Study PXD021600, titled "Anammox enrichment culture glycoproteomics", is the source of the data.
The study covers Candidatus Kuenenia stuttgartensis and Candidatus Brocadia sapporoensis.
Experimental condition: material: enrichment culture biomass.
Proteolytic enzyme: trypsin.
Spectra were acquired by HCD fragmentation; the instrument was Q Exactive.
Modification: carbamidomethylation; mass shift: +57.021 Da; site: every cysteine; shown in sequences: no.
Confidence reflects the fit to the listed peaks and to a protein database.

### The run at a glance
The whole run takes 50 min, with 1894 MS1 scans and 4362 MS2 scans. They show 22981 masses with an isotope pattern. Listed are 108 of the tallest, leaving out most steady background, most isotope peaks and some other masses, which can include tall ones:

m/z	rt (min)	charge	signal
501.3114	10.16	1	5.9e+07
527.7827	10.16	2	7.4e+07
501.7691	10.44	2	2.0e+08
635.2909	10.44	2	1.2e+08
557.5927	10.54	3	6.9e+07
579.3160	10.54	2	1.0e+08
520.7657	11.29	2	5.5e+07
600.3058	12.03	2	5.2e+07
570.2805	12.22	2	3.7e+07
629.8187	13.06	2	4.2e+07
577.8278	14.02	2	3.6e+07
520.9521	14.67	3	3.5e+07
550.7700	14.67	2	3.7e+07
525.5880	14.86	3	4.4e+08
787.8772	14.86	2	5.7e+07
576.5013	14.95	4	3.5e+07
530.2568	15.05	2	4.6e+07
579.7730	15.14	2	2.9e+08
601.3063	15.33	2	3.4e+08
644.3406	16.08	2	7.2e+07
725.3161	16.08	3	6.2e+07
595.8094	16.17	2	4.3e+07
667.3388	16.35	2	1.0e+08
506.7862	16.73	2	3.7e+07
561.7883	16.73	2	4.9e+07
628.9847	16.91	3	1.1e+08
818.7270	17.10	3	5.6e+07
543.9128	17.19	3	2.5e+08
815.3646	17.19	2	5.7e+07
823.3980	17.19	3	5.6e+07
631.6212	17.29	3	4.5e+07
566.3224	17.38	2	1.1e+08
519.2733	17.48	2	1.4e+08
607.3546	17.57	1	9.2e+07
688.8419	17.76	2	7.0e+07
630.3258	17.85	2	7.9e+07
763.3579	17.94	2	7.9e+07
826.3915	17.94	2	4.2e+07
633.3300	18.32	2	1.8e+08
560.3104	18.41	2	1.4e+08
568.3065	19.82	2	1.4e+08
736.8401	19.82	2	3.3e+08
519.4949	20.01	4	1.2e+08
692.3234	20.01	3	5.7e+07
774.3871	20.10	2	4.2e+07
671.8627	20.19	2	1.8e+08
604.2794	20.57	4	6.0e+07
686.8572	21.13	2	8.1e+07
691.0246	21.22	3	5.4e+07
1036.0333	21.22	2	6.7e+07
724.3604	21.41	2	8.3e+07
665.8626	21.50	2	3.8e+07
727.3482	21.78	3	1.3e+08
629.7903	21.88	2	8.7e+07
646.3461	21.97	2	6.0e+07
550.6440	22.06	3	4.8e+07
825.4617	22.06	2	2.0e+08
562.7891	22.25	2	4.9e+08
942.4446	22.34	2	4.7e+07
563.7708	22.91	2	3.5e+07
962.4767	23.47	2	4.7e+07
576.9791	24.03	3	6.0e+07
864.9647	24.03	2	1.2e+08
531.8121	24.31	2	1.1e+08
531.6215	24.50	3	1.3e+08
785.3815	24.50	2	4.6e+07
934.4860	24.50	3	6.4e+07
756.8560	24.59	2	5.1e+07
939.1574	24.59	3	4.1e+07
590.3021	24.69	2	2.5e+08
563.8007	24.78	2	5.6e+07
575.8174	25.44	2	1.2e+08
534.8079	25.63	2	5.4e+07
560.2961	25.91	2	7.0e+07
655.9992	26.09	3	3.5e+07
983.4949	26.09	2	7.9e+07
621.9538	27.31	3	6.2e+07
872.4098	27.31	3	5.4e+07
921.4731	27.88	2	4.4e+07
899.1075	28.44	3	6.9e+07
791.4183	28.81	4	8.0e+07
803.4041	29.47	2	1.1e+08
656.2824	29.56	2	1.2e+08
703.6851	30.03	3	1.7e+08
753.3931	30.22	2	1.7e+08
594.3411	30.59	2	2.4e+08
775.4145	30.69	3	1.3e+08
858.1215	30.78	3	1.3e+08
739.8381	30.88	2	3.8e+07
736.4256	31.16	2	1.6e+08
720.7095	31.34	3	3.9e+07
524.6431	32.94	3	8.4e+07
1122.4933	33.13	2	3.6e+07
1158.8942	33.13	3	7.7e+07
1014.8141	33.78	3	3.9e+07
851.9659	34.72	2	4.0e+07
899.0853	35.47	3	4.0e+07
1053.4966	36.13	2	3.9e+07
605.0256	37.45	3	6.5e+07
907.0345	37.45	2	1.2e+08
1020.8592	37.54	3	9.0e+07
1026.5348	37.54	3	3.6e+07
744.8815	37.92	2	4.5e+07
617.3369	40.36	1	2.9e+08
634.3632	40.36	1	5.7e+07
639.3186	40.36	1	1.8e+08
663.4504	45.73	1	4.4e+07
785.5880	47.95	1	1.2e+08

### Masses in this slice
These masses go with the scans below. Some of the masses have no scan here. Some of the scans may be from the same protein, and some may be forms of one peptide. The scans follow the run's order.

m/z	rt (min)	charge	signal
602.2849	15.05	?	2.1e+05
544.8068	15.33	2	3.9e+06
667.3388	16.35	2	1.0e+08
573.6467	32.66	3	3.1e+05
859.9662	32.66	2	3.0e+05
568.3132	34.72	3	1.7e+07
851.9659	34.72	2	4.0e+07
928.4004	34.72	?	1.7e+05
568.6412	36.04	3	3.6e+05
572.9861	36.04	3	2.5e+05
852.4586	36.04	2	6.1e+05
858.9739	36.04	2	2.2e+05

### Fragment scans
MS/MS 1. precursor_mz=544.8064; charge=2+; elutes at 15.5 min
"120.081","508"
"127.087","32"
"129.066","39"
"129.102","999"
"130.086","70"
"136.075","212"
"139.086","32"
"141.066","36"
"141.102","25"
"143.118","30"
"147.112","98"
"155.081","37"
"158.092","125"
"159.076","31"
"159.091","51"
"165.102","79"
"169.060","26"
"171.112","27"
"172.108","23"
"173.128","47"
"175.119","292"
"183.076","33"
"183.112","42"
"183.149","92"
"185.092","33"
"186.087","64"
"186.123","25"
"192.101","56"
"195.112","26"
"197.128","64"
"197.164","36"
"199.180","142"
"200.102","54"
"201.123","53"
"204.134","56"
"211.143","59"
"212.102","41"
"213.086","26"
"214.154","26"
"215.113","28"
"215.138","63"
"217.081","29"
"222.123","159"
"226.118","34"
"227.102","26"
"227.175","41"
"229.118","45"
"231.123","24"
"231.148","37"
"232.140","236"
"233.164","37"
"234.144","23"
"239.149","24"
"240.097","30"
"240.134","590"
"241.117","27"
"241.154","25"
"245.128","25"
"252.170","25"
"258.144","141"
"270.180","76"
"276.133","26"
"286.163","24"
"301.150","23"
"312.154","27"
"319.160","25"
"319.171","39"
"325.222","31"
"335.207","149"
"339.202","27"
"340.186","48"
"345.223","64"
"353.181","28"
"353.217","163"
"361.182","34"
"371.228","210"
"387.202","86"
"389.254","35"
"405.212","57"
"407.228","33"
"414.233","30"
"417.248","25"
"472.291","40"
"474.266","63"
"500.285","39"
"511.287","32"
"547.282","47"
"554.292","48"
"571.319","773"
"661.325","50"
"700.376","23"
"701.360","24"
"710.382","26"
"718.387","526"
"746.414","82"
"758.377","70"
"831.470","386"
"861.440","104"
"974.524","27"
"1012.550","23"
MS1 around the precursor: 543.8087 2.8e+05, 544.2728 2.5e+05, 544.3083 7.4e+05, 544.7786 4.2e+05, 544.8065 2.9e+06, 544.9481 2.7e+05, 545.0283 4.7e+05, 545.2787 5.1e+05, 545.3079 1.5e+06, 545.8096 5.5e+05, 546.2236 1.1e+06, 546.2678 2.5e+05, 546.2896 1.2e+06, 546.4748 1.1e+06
Candidate: EKIFPIEGR [99%]
Source protein: Hydrazine synthase subunit alpha (kuste2861, Q1Q0T2, Kuenenia stuttgartiensis)
Identified fragments: F immonium 120.081, y1-NH3 158.092, y1 175.119, int(PI-CO) 183.149, int(PI) 211.143, y2-NH3 215.113, y2 232.140, b2-H2O 240.134, b2-NH3 241.117, int(FP) 245.128, b2 258.144, y5 2+ 286.163, int(PIE) 340.186, b3-H2O 353.217, y3 361.182, b3 371.228, int(KIF) 389.254, y4 474.266, b4-H2O 500.285, y5-NH3 554.292, y5 571.319, y6-H2O 700.376, y6-NH3 701.360, y6 718.387, y7 831.470

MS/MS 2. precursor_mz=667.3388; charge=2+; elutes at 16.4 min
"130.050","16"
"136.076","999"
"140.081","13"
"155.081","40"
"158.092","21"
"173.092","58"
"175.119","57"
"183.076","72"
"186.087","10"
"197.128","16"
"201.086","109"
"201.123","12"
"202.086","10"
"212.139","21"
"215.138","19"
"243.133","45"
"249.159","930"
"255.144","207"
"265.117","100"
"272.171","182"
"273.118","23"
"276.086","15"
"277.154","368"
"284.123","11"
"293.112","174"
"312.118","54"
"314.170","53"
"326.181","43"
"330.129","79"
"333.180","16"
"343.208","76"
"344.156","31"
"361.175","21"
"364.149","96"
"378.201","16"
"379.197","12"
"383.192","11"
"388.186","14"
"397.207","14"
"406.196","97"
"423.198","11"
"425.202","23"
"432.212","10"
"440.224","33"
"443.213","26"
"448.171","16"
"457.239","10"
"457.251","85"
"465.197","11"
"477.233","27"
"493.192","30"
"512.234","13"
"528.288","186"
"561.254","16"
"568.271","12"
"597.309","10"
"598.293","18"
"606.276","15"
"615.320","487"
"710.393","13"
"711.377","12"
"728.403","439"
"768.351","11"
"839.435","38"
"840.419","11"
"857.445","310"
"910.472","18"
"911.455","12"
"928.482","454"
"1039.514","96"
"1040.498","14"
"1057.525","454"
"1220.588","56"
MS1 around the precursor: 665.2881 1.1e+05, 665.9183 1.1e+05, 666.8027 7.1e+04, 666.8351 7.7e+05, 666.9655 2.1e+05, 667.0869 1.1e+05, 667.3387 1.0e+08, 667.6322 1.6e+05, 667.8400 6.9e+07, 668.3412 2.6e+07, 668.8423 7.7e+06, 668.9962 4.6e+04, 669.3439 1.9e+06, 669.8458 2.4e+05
Candidate: LYEAELSANAPR [99%]
Source protein: Hydrazine synthase subunit alpha (kuste2861, Q1Q0T2, Kuenenia stuttgartiensis)
Identified fragments: Y immonium 136.076, y1-NH3 158.092, int(EA-CO) 173.092, y1 175.119, int(EA-H2O) 183.076, int(AN) 186.087, int(EA) 201.086, int(LS) 201.123, int(EL-CO) 215.138, int(EL) 243.133, a2 249.159, y2-NH3 255.144, int(YE-CO) 265.117, y2 272.171, int(SAN) 273.118, b2 277.154, int(YE) 293.112, int(EAE-H2O) 312.118, int(AEL) 314.170, y3-NH3 326.181, int(EAE) 330.129, y3 343.208, int(SANA) 344.156, int(YEA) 364.149, a3 378.201, b3-H2O 388.186, b3 406.196, y4-NH3 440.224, int(EAEL) 443.213, y4 457.251, b4 477.233, int(YEAE) 493.192, y5 528.288, y6-H2O 597.309, y6-NH3 598.293, b5 606.276, y6 615.320, y7-H2O 710.393, y7-NH3 711.377, y7 728.403, y8-H2O 839.435, y8-NH3 840.419, y8 857.445, y9-H2O 910.472, y9-NH3 911.455, y9 928.482, y10-H2O 1039.514, y10-NH3 1040.498, y10 1057.525, y11 1220.588

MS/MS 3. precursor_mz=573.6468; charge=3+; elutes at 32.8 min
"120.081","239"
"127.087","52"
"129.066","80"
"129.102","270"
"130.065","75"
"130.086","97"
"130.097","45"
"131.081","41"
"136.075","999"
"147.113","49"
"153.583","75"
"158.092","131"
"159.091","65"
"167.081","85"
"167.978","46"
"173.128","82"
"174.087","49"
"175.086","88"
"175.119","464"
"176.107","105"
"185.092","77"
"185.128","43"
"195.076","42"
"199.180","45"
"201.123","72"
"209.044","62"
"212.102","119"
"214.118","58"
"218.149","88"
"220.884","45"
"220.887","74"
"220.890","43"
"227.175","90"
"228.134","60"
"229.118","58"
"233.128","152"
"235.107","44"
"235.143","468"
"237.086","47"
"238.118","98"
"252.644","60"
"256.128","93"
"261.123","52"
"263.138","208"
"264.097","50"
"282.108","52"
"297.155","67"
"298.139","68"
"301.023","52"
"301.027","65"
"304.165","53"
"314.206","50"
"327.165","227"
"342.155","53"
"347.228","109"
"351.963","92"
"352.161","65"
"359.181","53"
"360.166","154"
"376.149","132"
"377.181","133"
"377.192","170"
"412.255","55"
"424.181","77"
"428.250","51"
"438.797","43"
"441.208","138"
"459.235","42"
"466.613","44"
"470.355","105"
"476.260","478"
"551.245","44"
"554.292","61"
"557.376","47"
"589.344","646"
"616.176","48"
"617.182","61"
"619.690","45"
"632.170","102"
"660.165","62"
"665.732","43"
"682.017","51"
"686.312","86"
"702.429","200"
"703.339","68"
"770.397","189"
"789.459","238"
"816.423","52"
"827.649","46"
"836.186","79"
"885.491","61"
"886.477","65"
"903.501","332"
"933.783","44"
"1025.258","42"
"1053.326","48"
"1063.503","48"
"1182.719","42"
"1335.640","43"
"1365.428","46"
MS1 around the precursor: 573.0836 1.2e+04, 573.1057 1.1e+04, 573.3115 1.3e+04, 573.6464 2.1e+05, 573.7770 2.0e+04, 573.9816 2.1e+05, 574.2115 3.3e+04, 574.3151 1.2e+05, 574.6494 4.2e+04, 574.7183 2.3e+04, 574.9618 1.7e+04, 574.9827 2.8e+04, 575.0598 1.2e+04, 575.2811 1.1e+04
Candidate: YVNPSAAINSLLVW[Oxidation]R [90%]
Source protein: Hydrazine synthase subunit alpha (kuste2861, Q1Q0T2, Kuenenia stuttgartiensis)
Identified fragments: Y immonium 136.075, y1-NH3 158.092, W immonium 159.091, int(PS-H2O) 167.081, int(SL-CO) 173.128, y1 175.119, int(PS) 185.092, int(AI) 185.128, int(LL-CO) 199.180, int(SL) 201.123, int(NP) 212.102, int(VN) 214.118, int(LL) 227.175, int(IN) 228.134, a2 235.143, int(PSA-H2O) 238.118, int(PSA) 256.128, b2 263.138, int(SLL) 314.206, int(PSAA) 327.165, y2-H2O 359.181, y2-NH3 360.166, b3 377.181, y2 377.192, int(INSL) 428.250, y3-NH3 459.235, y3 476.260, int(PSAAIN) 554.292, y4 589.344, b7-NH3 686.312, y5 702.429, b7 703.339, y6 789.459, b8 816.423, y7-H2O 885.491, y7-NH3 886.477, y7 903.501

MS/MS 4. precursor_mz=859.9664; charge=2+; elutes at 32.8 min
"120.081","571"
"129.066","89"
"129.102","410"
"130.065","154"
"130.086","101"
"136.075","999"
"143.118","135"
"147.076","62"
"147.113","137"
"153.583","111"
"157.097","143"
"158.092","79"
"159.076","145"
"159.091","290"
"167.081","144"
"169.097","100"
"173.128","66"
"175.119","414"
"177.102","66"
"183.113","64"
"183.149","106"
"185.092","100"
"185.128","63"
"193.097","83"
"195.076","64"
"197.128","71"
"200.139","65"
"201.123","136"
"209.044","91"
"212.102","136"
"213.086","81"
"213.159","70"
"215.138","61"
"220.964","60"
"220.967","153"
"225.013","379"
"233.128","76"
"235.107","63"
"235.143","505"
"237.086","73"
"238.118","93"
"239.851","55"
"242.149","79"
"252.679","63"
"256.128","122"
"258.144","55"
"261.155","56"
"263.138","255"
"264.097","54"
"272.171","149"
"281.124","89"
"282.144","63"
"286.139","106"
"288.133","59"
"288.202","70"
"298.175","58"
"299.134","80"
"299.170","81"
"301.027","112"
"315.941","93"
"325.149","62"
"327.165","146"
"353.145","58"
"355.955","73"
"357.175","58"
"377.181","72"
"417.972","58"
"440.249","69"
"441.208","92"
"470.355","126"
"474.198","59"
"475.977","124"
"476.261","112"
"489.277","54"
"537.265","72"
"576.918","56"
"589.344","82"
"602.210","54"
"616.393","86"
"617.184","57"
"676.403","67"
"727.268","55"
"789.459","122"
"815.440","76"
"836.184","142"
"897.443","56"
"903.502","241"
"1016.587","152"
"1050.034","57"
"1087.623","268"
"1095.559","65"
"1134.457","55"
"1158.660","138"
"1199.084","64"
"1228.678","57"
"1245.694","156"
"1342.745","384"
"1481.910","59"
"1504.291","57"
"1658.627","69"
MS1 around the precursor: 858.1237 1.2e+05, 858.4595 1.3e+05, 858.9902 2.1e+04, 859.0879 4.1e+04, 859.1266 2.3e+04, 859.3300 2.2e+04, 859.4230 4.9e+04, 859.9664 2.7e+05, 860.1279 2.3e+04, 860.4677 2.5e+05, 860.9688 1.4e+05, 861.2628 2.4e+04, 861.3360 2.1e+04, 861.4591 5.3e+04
Same neutral mass as scan 3, in a different charge state and at about the same time. Recurring here: that scan's b2, b3, y1, y3, y4, y6 and y7.
Candidate: YVNPSAAINSLLVW[Oxidation]R [75%]
Source protein: Hydrazine synthase subunit alpha (kuste2861, Q1Q0T2, Kuenenia stuttgartiensis), if the peptide is right
Identified fragments: Y immonium 136.075, y1-NH3 158.092, W immonium 159.091, y1 175.119, a2 235.143, int(PSA-H2O) 238.118, int(PSA) 256.128, b2 263.138, int(NPS-H2O) 281.124, int(NPS) 299.134, int(AIN) 299.170, int(PSAA) 327.165, b3 377.181, int(PSAAI) 440.249, y3 476.261, y4 589.344, y6 789.459, y7 903.502, y8 1016.587, y9 1087.623, y10 1158.660, y11 1245.694, b13 1342.745

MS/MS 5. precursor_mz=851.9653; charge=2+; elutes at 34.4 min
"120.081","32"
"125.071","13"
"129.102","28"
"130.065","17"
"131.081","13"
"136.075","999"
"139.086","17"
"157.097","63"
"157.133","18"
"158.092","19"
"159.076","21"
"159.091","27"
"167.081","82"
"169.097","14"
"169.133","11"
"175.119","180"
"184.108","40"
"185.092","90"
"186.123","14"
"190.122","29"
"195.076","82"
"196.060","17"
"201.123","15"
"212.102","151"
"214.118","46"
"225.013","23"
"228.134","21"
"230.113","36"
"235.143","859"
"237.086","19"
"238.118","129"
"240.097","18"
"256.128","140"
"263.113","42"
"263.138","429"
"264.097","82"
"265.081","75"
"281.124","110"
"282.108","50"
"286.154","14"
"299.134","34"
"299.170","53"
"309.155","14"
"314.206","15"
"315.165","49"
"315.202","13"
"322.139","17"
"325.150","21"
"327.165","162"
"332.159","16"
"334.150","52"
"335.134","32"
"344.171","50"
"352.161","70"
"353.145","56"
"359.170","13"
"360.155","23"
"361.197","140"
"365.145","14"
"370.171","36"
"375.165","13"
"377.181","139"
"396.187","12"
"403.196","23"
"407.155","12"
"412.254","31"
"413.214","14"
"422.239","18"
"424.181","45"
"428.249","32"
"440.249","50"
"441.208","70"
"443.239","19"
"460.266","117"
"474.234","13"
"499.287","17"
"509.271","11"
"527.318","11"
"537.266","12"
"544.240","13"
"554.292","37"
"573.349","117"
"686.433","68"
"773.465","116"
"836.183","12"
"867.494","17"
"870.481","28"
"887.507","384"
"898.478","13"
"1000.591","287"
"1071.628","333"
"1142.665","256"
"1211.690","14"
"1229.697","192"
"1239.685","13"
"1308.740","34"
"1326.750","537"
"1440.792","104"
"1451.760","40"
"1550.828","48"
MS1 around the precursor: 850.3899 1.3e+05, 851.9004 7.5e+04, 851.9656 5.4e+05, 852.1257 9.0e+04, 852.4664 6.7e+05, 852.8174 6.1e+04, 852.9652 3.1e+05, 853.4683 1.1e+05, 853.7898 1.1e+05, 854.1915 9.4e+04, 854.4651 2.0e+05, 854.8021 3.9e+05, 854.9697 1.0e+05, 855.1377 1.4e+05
Relative to scan 3, the neutral mass is about 16.00 Da lighter. Shared peaks include that scan's b2, b3 and y1. Moved by the same mass: scan 3's y2 to 361.197, y3 to 460.266, y4 to 573.349, y5 to 686.433, y6 to 773.465.
Candidate: YVNPSAAINSLLVWR [99%]
Source protein: Hydrazine synthase subunit alpha (kuste2861, Q1Q0T2, Kuenenia stuttgartiensis)
Identified fragments: int(SA-CO) 131.081, Y immonium 136.075, int(PS-CO) 157.097, y1-NH3 158.092, int(SA) 159.076, W immonium 159.091, int(PS-H2O) 167.081, y1 175.119, int(NP-CO) 184.108, int(PS) 185.092, int(VN-CO) 186.123, int(SL) 201.123, int(NP) 212.102, int(VN) 214.118, int(IN) 228.134, int(SAA) 230.113, a2 235.143, int(PSA-H2O) 238.118, int(PSA) 256.128, b2 263.138, int(NPS-H2O) 281.124, int(VW) 286.154, int(NPS) 299.134, int(AIN) 299.170, int(SLL) 314.206, int(INS) 315.165, int(PSAA) 327.165, y2-NH3 344.171, b3-H2O 359.170, b3-NH3 360.155, y2 361.197, int(NPSA) 370.171, b3 377.181, int(INSL) 428.249, int(PSAAI) 440.249, y3-NH3 443.239, y3 460.266, b4 474.234, b5-NH3 544.240, int(PSAAIN) 554.292, y4 573.349, y5 686.433, y6 773.465, y7-NH3 870.481, y7 887.507, y8 1000.591, y9 1071.628, y10 1142.665, y11-H2O 1211.690, y11 1229.697, y12-H2O 1308.740, y12 1326.750, y13 1440.792

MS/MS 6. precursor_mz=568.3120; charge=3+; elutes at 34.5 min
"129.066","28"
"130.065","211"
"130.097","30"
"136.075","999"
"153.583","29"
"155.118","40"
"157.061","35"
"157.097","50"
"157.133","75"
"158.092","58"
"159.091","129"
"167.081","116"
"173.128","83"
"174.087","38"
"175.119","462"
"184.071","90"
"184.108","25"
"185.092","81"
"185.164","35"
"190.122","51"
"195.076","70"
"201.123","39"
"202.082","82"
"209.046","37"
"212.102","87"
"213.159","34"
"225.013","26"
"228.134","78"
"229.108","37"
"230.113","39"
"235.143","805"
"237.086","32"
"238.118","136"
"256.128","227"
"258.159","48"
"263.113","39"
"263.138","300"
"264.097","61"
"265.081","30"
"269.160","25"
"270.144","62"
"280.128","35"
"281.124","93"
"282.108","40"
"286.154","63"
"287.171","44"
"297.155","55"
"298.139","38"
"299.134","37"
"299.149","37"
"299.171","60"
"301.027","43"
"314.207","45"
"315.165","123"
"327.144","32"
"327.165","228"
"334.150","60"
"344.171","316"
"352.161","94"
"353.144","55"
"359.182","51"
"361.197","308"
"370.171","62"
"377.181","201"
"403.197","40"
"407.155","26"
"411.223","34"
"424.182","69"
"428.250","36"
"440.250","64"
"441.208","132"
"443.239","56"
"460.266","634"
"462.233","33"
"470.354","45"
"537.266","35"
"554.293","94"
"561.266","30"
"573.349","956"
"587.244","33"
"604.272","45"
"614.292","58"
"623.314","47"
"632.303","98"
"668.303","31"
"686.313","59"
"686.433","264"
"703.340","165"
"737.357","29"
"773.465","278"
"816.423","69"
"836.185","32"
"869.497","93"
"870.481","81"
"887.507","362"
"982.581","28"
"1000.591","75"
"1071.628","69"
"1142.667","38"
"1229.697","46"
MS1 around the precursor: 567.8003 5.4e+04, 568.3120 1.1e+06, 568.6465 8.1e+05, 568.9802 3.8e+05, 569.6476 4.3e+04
The same neutral mass as scan 5, in a different charge state and at about the same time. Shared peaks include that scan's y4, y5, y6, y7, y8, y9, y10 and y11.
Candidate: YVNPSAAINSLLVWR [99%]
Source protein: Hydrazine synthase subunit alpha (kuste2861, Q1Q0T2, Kuenenia stuttgartiensis)
Identified fragments: Y immonium 136.075, int(PS-CO) 157.097, y1-NH3 158.092, W immonium 159.091, int(PS-H2O) 167.081, int(SL-CO) 173.128, int(NS-CO) 174.087, y1 175.119, int(NS-H2O) 184.071, int(NP-CO) 184.108, int(PS) 185.092, int(LV-CO) 185.164, int(SL) 201.123, int(NS) 202.082, int(NP) 212.102, int(LV) 213.159, int(IN) 228.134, int(SAA) 230.113, a2 235.143, int(PSA-H2O) 238.118, int(PSA) 256.128, int(VW-CO) 258.159, b2 263.138, int(NPS-H2O) 281.124, int(VW) 286.154, int(INS-H2O) 297.155, int(NPS) 299.134, int(AIN) 299.171, int(SLL) 314.207, int(INS) 315.165, int(PSAA) 327.165, y2-NH3 344.171, y2 361.197, int(NPSA) 370.171, b3 377.181, int(INSL) 428.250, int(PSAAI) 440.250, y3-NH3 443.239, y3 460.266, int(PSAAIN) 554.293, b5 561.266, y4 573.349, b6-H2O 614.292, b6 632.303, b7-NH3 686.313, y5 686.433, b7 703.340, y6 773.465, b8 816.423, y7-H2O 869.497, y7-NH3 870.481, y7 887.507, y8-H2O 982.581, y8 1000.591, y9 1071.628, y10 1142.667, y11 1229.697

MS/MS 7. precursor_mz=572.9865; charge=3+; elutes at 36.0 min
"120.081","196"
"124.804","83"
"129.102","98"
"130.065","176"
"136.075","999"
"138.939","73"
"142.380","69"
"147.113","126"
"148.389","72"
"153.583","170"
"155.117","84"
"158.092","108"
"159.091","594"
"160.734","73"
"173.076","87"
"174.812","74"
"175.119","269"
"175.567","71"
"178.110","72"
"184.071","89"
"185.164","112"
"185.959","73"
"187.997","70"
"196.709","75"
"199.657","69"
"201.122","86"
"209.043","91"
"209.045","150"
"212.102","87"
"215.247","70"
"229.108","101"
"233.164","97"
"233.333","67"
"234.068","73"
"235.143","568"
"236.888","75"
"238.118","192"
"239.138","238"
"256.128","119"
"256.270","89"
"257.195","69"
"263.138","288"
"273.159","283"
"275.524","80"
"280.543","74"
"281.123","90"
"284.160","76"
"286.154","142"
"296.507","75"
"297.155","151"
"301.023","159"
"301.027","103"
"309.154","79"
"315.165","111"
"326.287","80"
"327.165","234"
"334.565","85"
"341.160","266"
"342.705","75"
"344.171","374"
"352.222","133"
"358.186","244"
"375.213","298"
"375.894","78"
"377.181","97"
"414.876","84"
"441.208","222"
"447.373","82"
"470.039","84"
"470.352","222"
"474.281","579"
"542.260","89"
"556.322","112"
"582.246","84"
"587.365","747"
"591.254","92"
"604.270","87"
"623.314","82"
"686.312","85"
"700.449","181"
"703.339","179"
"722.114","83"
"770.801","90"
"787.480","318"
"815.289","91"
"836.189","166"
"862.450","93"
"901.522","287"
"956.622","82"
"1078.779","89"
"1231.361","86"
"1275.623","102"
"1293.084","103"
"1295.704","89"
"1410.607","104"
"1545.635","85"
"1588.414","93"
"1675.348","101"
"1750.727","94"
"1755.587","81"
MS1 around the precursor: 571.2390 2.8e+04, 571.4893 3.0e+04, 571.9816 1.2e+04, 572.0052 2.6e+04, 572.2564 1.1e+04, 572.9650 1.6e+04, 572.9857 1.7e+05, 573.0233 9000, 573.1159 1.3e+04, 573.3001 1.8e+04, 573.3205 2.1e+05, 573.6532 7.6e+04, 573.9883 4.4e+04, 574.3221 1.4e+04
Candidate: unidentified

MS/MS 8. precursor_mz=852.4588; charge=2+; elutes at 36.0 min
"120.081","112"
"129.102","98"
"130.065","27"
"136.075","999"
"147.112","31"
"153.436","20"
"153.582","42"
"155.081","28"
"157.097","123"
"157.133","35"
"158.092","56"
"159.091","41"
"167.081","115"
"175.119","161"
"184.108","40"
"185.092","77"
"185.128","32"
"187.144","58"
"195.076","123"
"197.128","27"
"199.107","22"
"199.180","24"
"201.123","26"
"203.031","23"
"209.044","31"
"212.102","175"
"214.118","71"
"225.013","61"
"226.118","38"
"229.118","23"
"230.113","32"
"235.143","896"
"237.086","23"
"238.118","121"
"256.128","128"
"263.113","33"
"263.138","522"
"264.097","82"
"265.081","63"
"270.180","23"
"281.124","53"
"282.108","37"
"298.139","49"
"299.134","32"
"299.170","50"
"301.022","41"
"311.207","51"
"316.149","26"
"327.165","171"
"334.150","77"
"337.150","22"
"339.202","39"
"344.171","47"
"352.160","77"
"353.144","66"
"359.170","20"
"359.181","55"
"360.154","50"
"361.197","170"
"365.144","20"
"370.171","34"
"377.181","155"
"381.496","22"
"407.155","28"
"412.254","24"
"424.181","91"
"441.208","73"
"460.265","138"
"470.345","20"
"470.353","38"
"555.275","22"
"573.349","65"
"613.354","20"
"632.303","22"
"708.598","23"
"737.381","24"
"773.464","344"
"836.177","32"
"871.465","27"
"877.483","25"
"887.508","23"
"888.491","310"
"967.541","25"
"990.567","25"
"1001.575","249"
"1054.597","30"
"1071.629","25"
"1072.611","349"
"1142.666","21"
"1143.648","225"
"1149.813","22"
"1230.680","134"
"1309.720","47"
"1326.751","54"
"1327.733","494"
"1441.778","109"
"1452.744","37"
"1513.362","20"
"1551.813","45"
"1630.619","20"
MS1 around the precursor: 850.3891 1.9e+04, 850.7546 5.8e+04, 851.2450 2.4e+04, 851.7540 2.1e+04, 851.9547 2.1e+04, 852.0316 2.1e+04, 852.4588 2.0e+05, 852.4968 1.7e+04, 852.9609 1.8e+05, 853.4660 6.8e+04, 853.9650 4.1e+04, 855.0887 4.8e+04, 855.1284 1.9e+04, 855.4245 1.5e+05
Relative to scan 5, this peptide measures about 0.99 Da heavier. The peaks in common include that scan's b2, b3, y1, y2, y3, y4 and y6. Shifted by that mass: that scan's y7 to 888.491, y8 to 1001.575, y9 to 1072.611, y10 to 1143.648, y11 to 1230.680.
Candidate: YVNPSAAIN[Deamidated]SLLVWR [99%]
Source protein: Hydrazine synthase subunit alpha (kuste2861, Q1Q0T2, Kuenenia stuttgartiensis)
Identified fragments: Y immonium 136.075, int(PS-CO) 157.097, int(AI-CO) 157.133, y1-NH3 158.092, W immonium 159.091, int(PS-H2O) 167.081, y1 175.119, int(NP-CO) 184.108, int(PS) 185.092, int(AI) 185.128, int(SL) 201.123, int(NP) 212.102, int(VN) 214.118, int(IN[Deamidated]) 229.118, int(SAA) 230.113, a2 235.143, int(PSA-H2O) 238.118, int(PSA) 256.128, b2 263.138, int(NPS-H2O) 281.124, int(IN[Deamidated]S-H2O) 298.139, int(NPS) 299.134, int(IN[Deamidated]S) 316.149, int(PSAA) 327.165, y2-NH3 344.171, b3-H2O 359.170, b3-NH3 360.154, y2 361.197, int(NPSA) 370.171, b3 377.181, y3 460.265, int(PSAAIN[Deamidated]) 555.275, y4 573.349, b6 632.303, y6 773.464, y7-NH3 871.465, y7 888.491, y8 1001.575, y9-H2O 1054.597, y9 1072.611, y10 1143.648, y11 1230.680, y12-H2O 1309.720, y12 1327.733, y13 1441.778

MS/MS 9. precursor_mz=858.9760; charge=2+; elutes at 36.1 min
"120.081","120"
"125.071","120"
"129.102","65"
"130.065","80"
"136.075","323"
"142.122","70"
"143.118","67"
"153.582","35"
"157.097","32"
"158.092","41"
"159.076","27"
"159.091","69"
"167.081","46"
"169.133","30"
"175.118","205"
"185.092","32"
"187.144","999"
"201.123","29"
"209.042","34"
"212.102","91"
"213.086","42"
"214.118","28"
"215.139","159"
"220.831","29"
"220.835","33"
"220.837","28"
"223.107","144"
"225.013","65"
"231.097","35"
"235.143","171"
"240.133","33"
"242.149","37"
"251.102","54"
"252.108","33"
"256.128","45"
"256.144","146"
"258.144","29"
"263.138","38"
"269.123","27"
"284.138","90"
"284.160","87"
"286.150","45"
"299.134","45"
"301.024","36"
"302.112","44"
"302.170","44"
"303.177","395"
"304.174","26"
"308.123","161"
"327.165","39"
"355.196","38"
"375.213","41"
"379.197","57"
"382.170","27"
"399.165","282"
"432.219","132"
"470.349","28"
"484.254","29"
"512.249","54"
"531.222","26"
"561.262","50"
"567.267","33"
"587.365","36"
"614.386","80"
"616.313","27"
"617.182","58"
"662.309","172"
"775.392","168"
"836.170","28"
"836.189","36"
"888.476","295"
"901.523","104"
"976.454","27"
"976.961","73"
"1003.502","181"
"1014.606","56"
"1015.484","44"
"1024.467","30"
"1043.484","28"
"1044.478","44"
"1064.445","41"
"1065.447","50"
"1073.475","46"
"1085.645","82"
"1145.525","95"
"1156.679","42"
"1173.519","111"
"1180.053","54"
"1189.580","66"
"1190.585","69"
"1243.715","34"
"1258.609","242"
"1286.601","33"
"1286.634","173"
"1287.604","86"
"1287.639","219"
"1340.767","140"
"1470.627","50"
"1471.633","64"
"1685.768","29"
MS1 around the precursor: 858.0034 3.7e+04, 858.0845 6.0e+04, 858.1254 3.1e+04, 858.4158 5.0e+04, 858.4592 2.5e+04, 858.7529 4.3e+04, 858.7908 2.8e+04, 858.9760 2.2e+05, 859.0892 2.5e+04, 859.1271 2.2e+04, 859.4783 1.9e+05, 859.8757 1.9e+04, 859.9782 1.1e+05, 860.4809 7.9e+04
Candidate: unassigned

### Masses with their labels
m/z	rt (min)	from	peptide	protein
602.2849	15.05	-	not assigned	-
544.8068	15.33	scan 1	EKIFPIEGR	kuste2861
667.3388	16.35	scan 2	LYEAELSANAPR	kuste2861
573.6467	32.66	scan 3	YVNPSAAINSLLVW[Oxidation]R	kuste2861
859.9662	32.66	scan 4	YVNPSAAINSLLVW[Oxidation]R (uncertain)	kuste2861, if the peptide is right
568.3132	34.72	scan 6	YVNPSAAINSLLVWR	kuste2861
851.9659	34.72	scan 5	YVNPSAAINSLLVWR	kuste2861
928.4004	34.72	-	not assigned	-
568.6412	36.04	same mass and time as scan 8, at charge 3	YVNPSAAIN[Deamidated]SLLVWR	kuste2861
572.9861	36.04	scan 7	not assigned	-
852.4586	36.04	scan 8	YVNPSAAIN[Deamidated]SLLVWR	kuste2861
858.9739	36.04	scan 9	not assigned	-

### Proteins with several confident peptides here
- Scans 1, 2, 3, 5, 6 and 8: 3 peptides of Hydrazine synthase subunit alpha (kuste2861, Q1Q0T2, Kuenenia stuttgartiensis). These scans cover residues 734-769 of its 809 residues. Scan 4 may belong here too.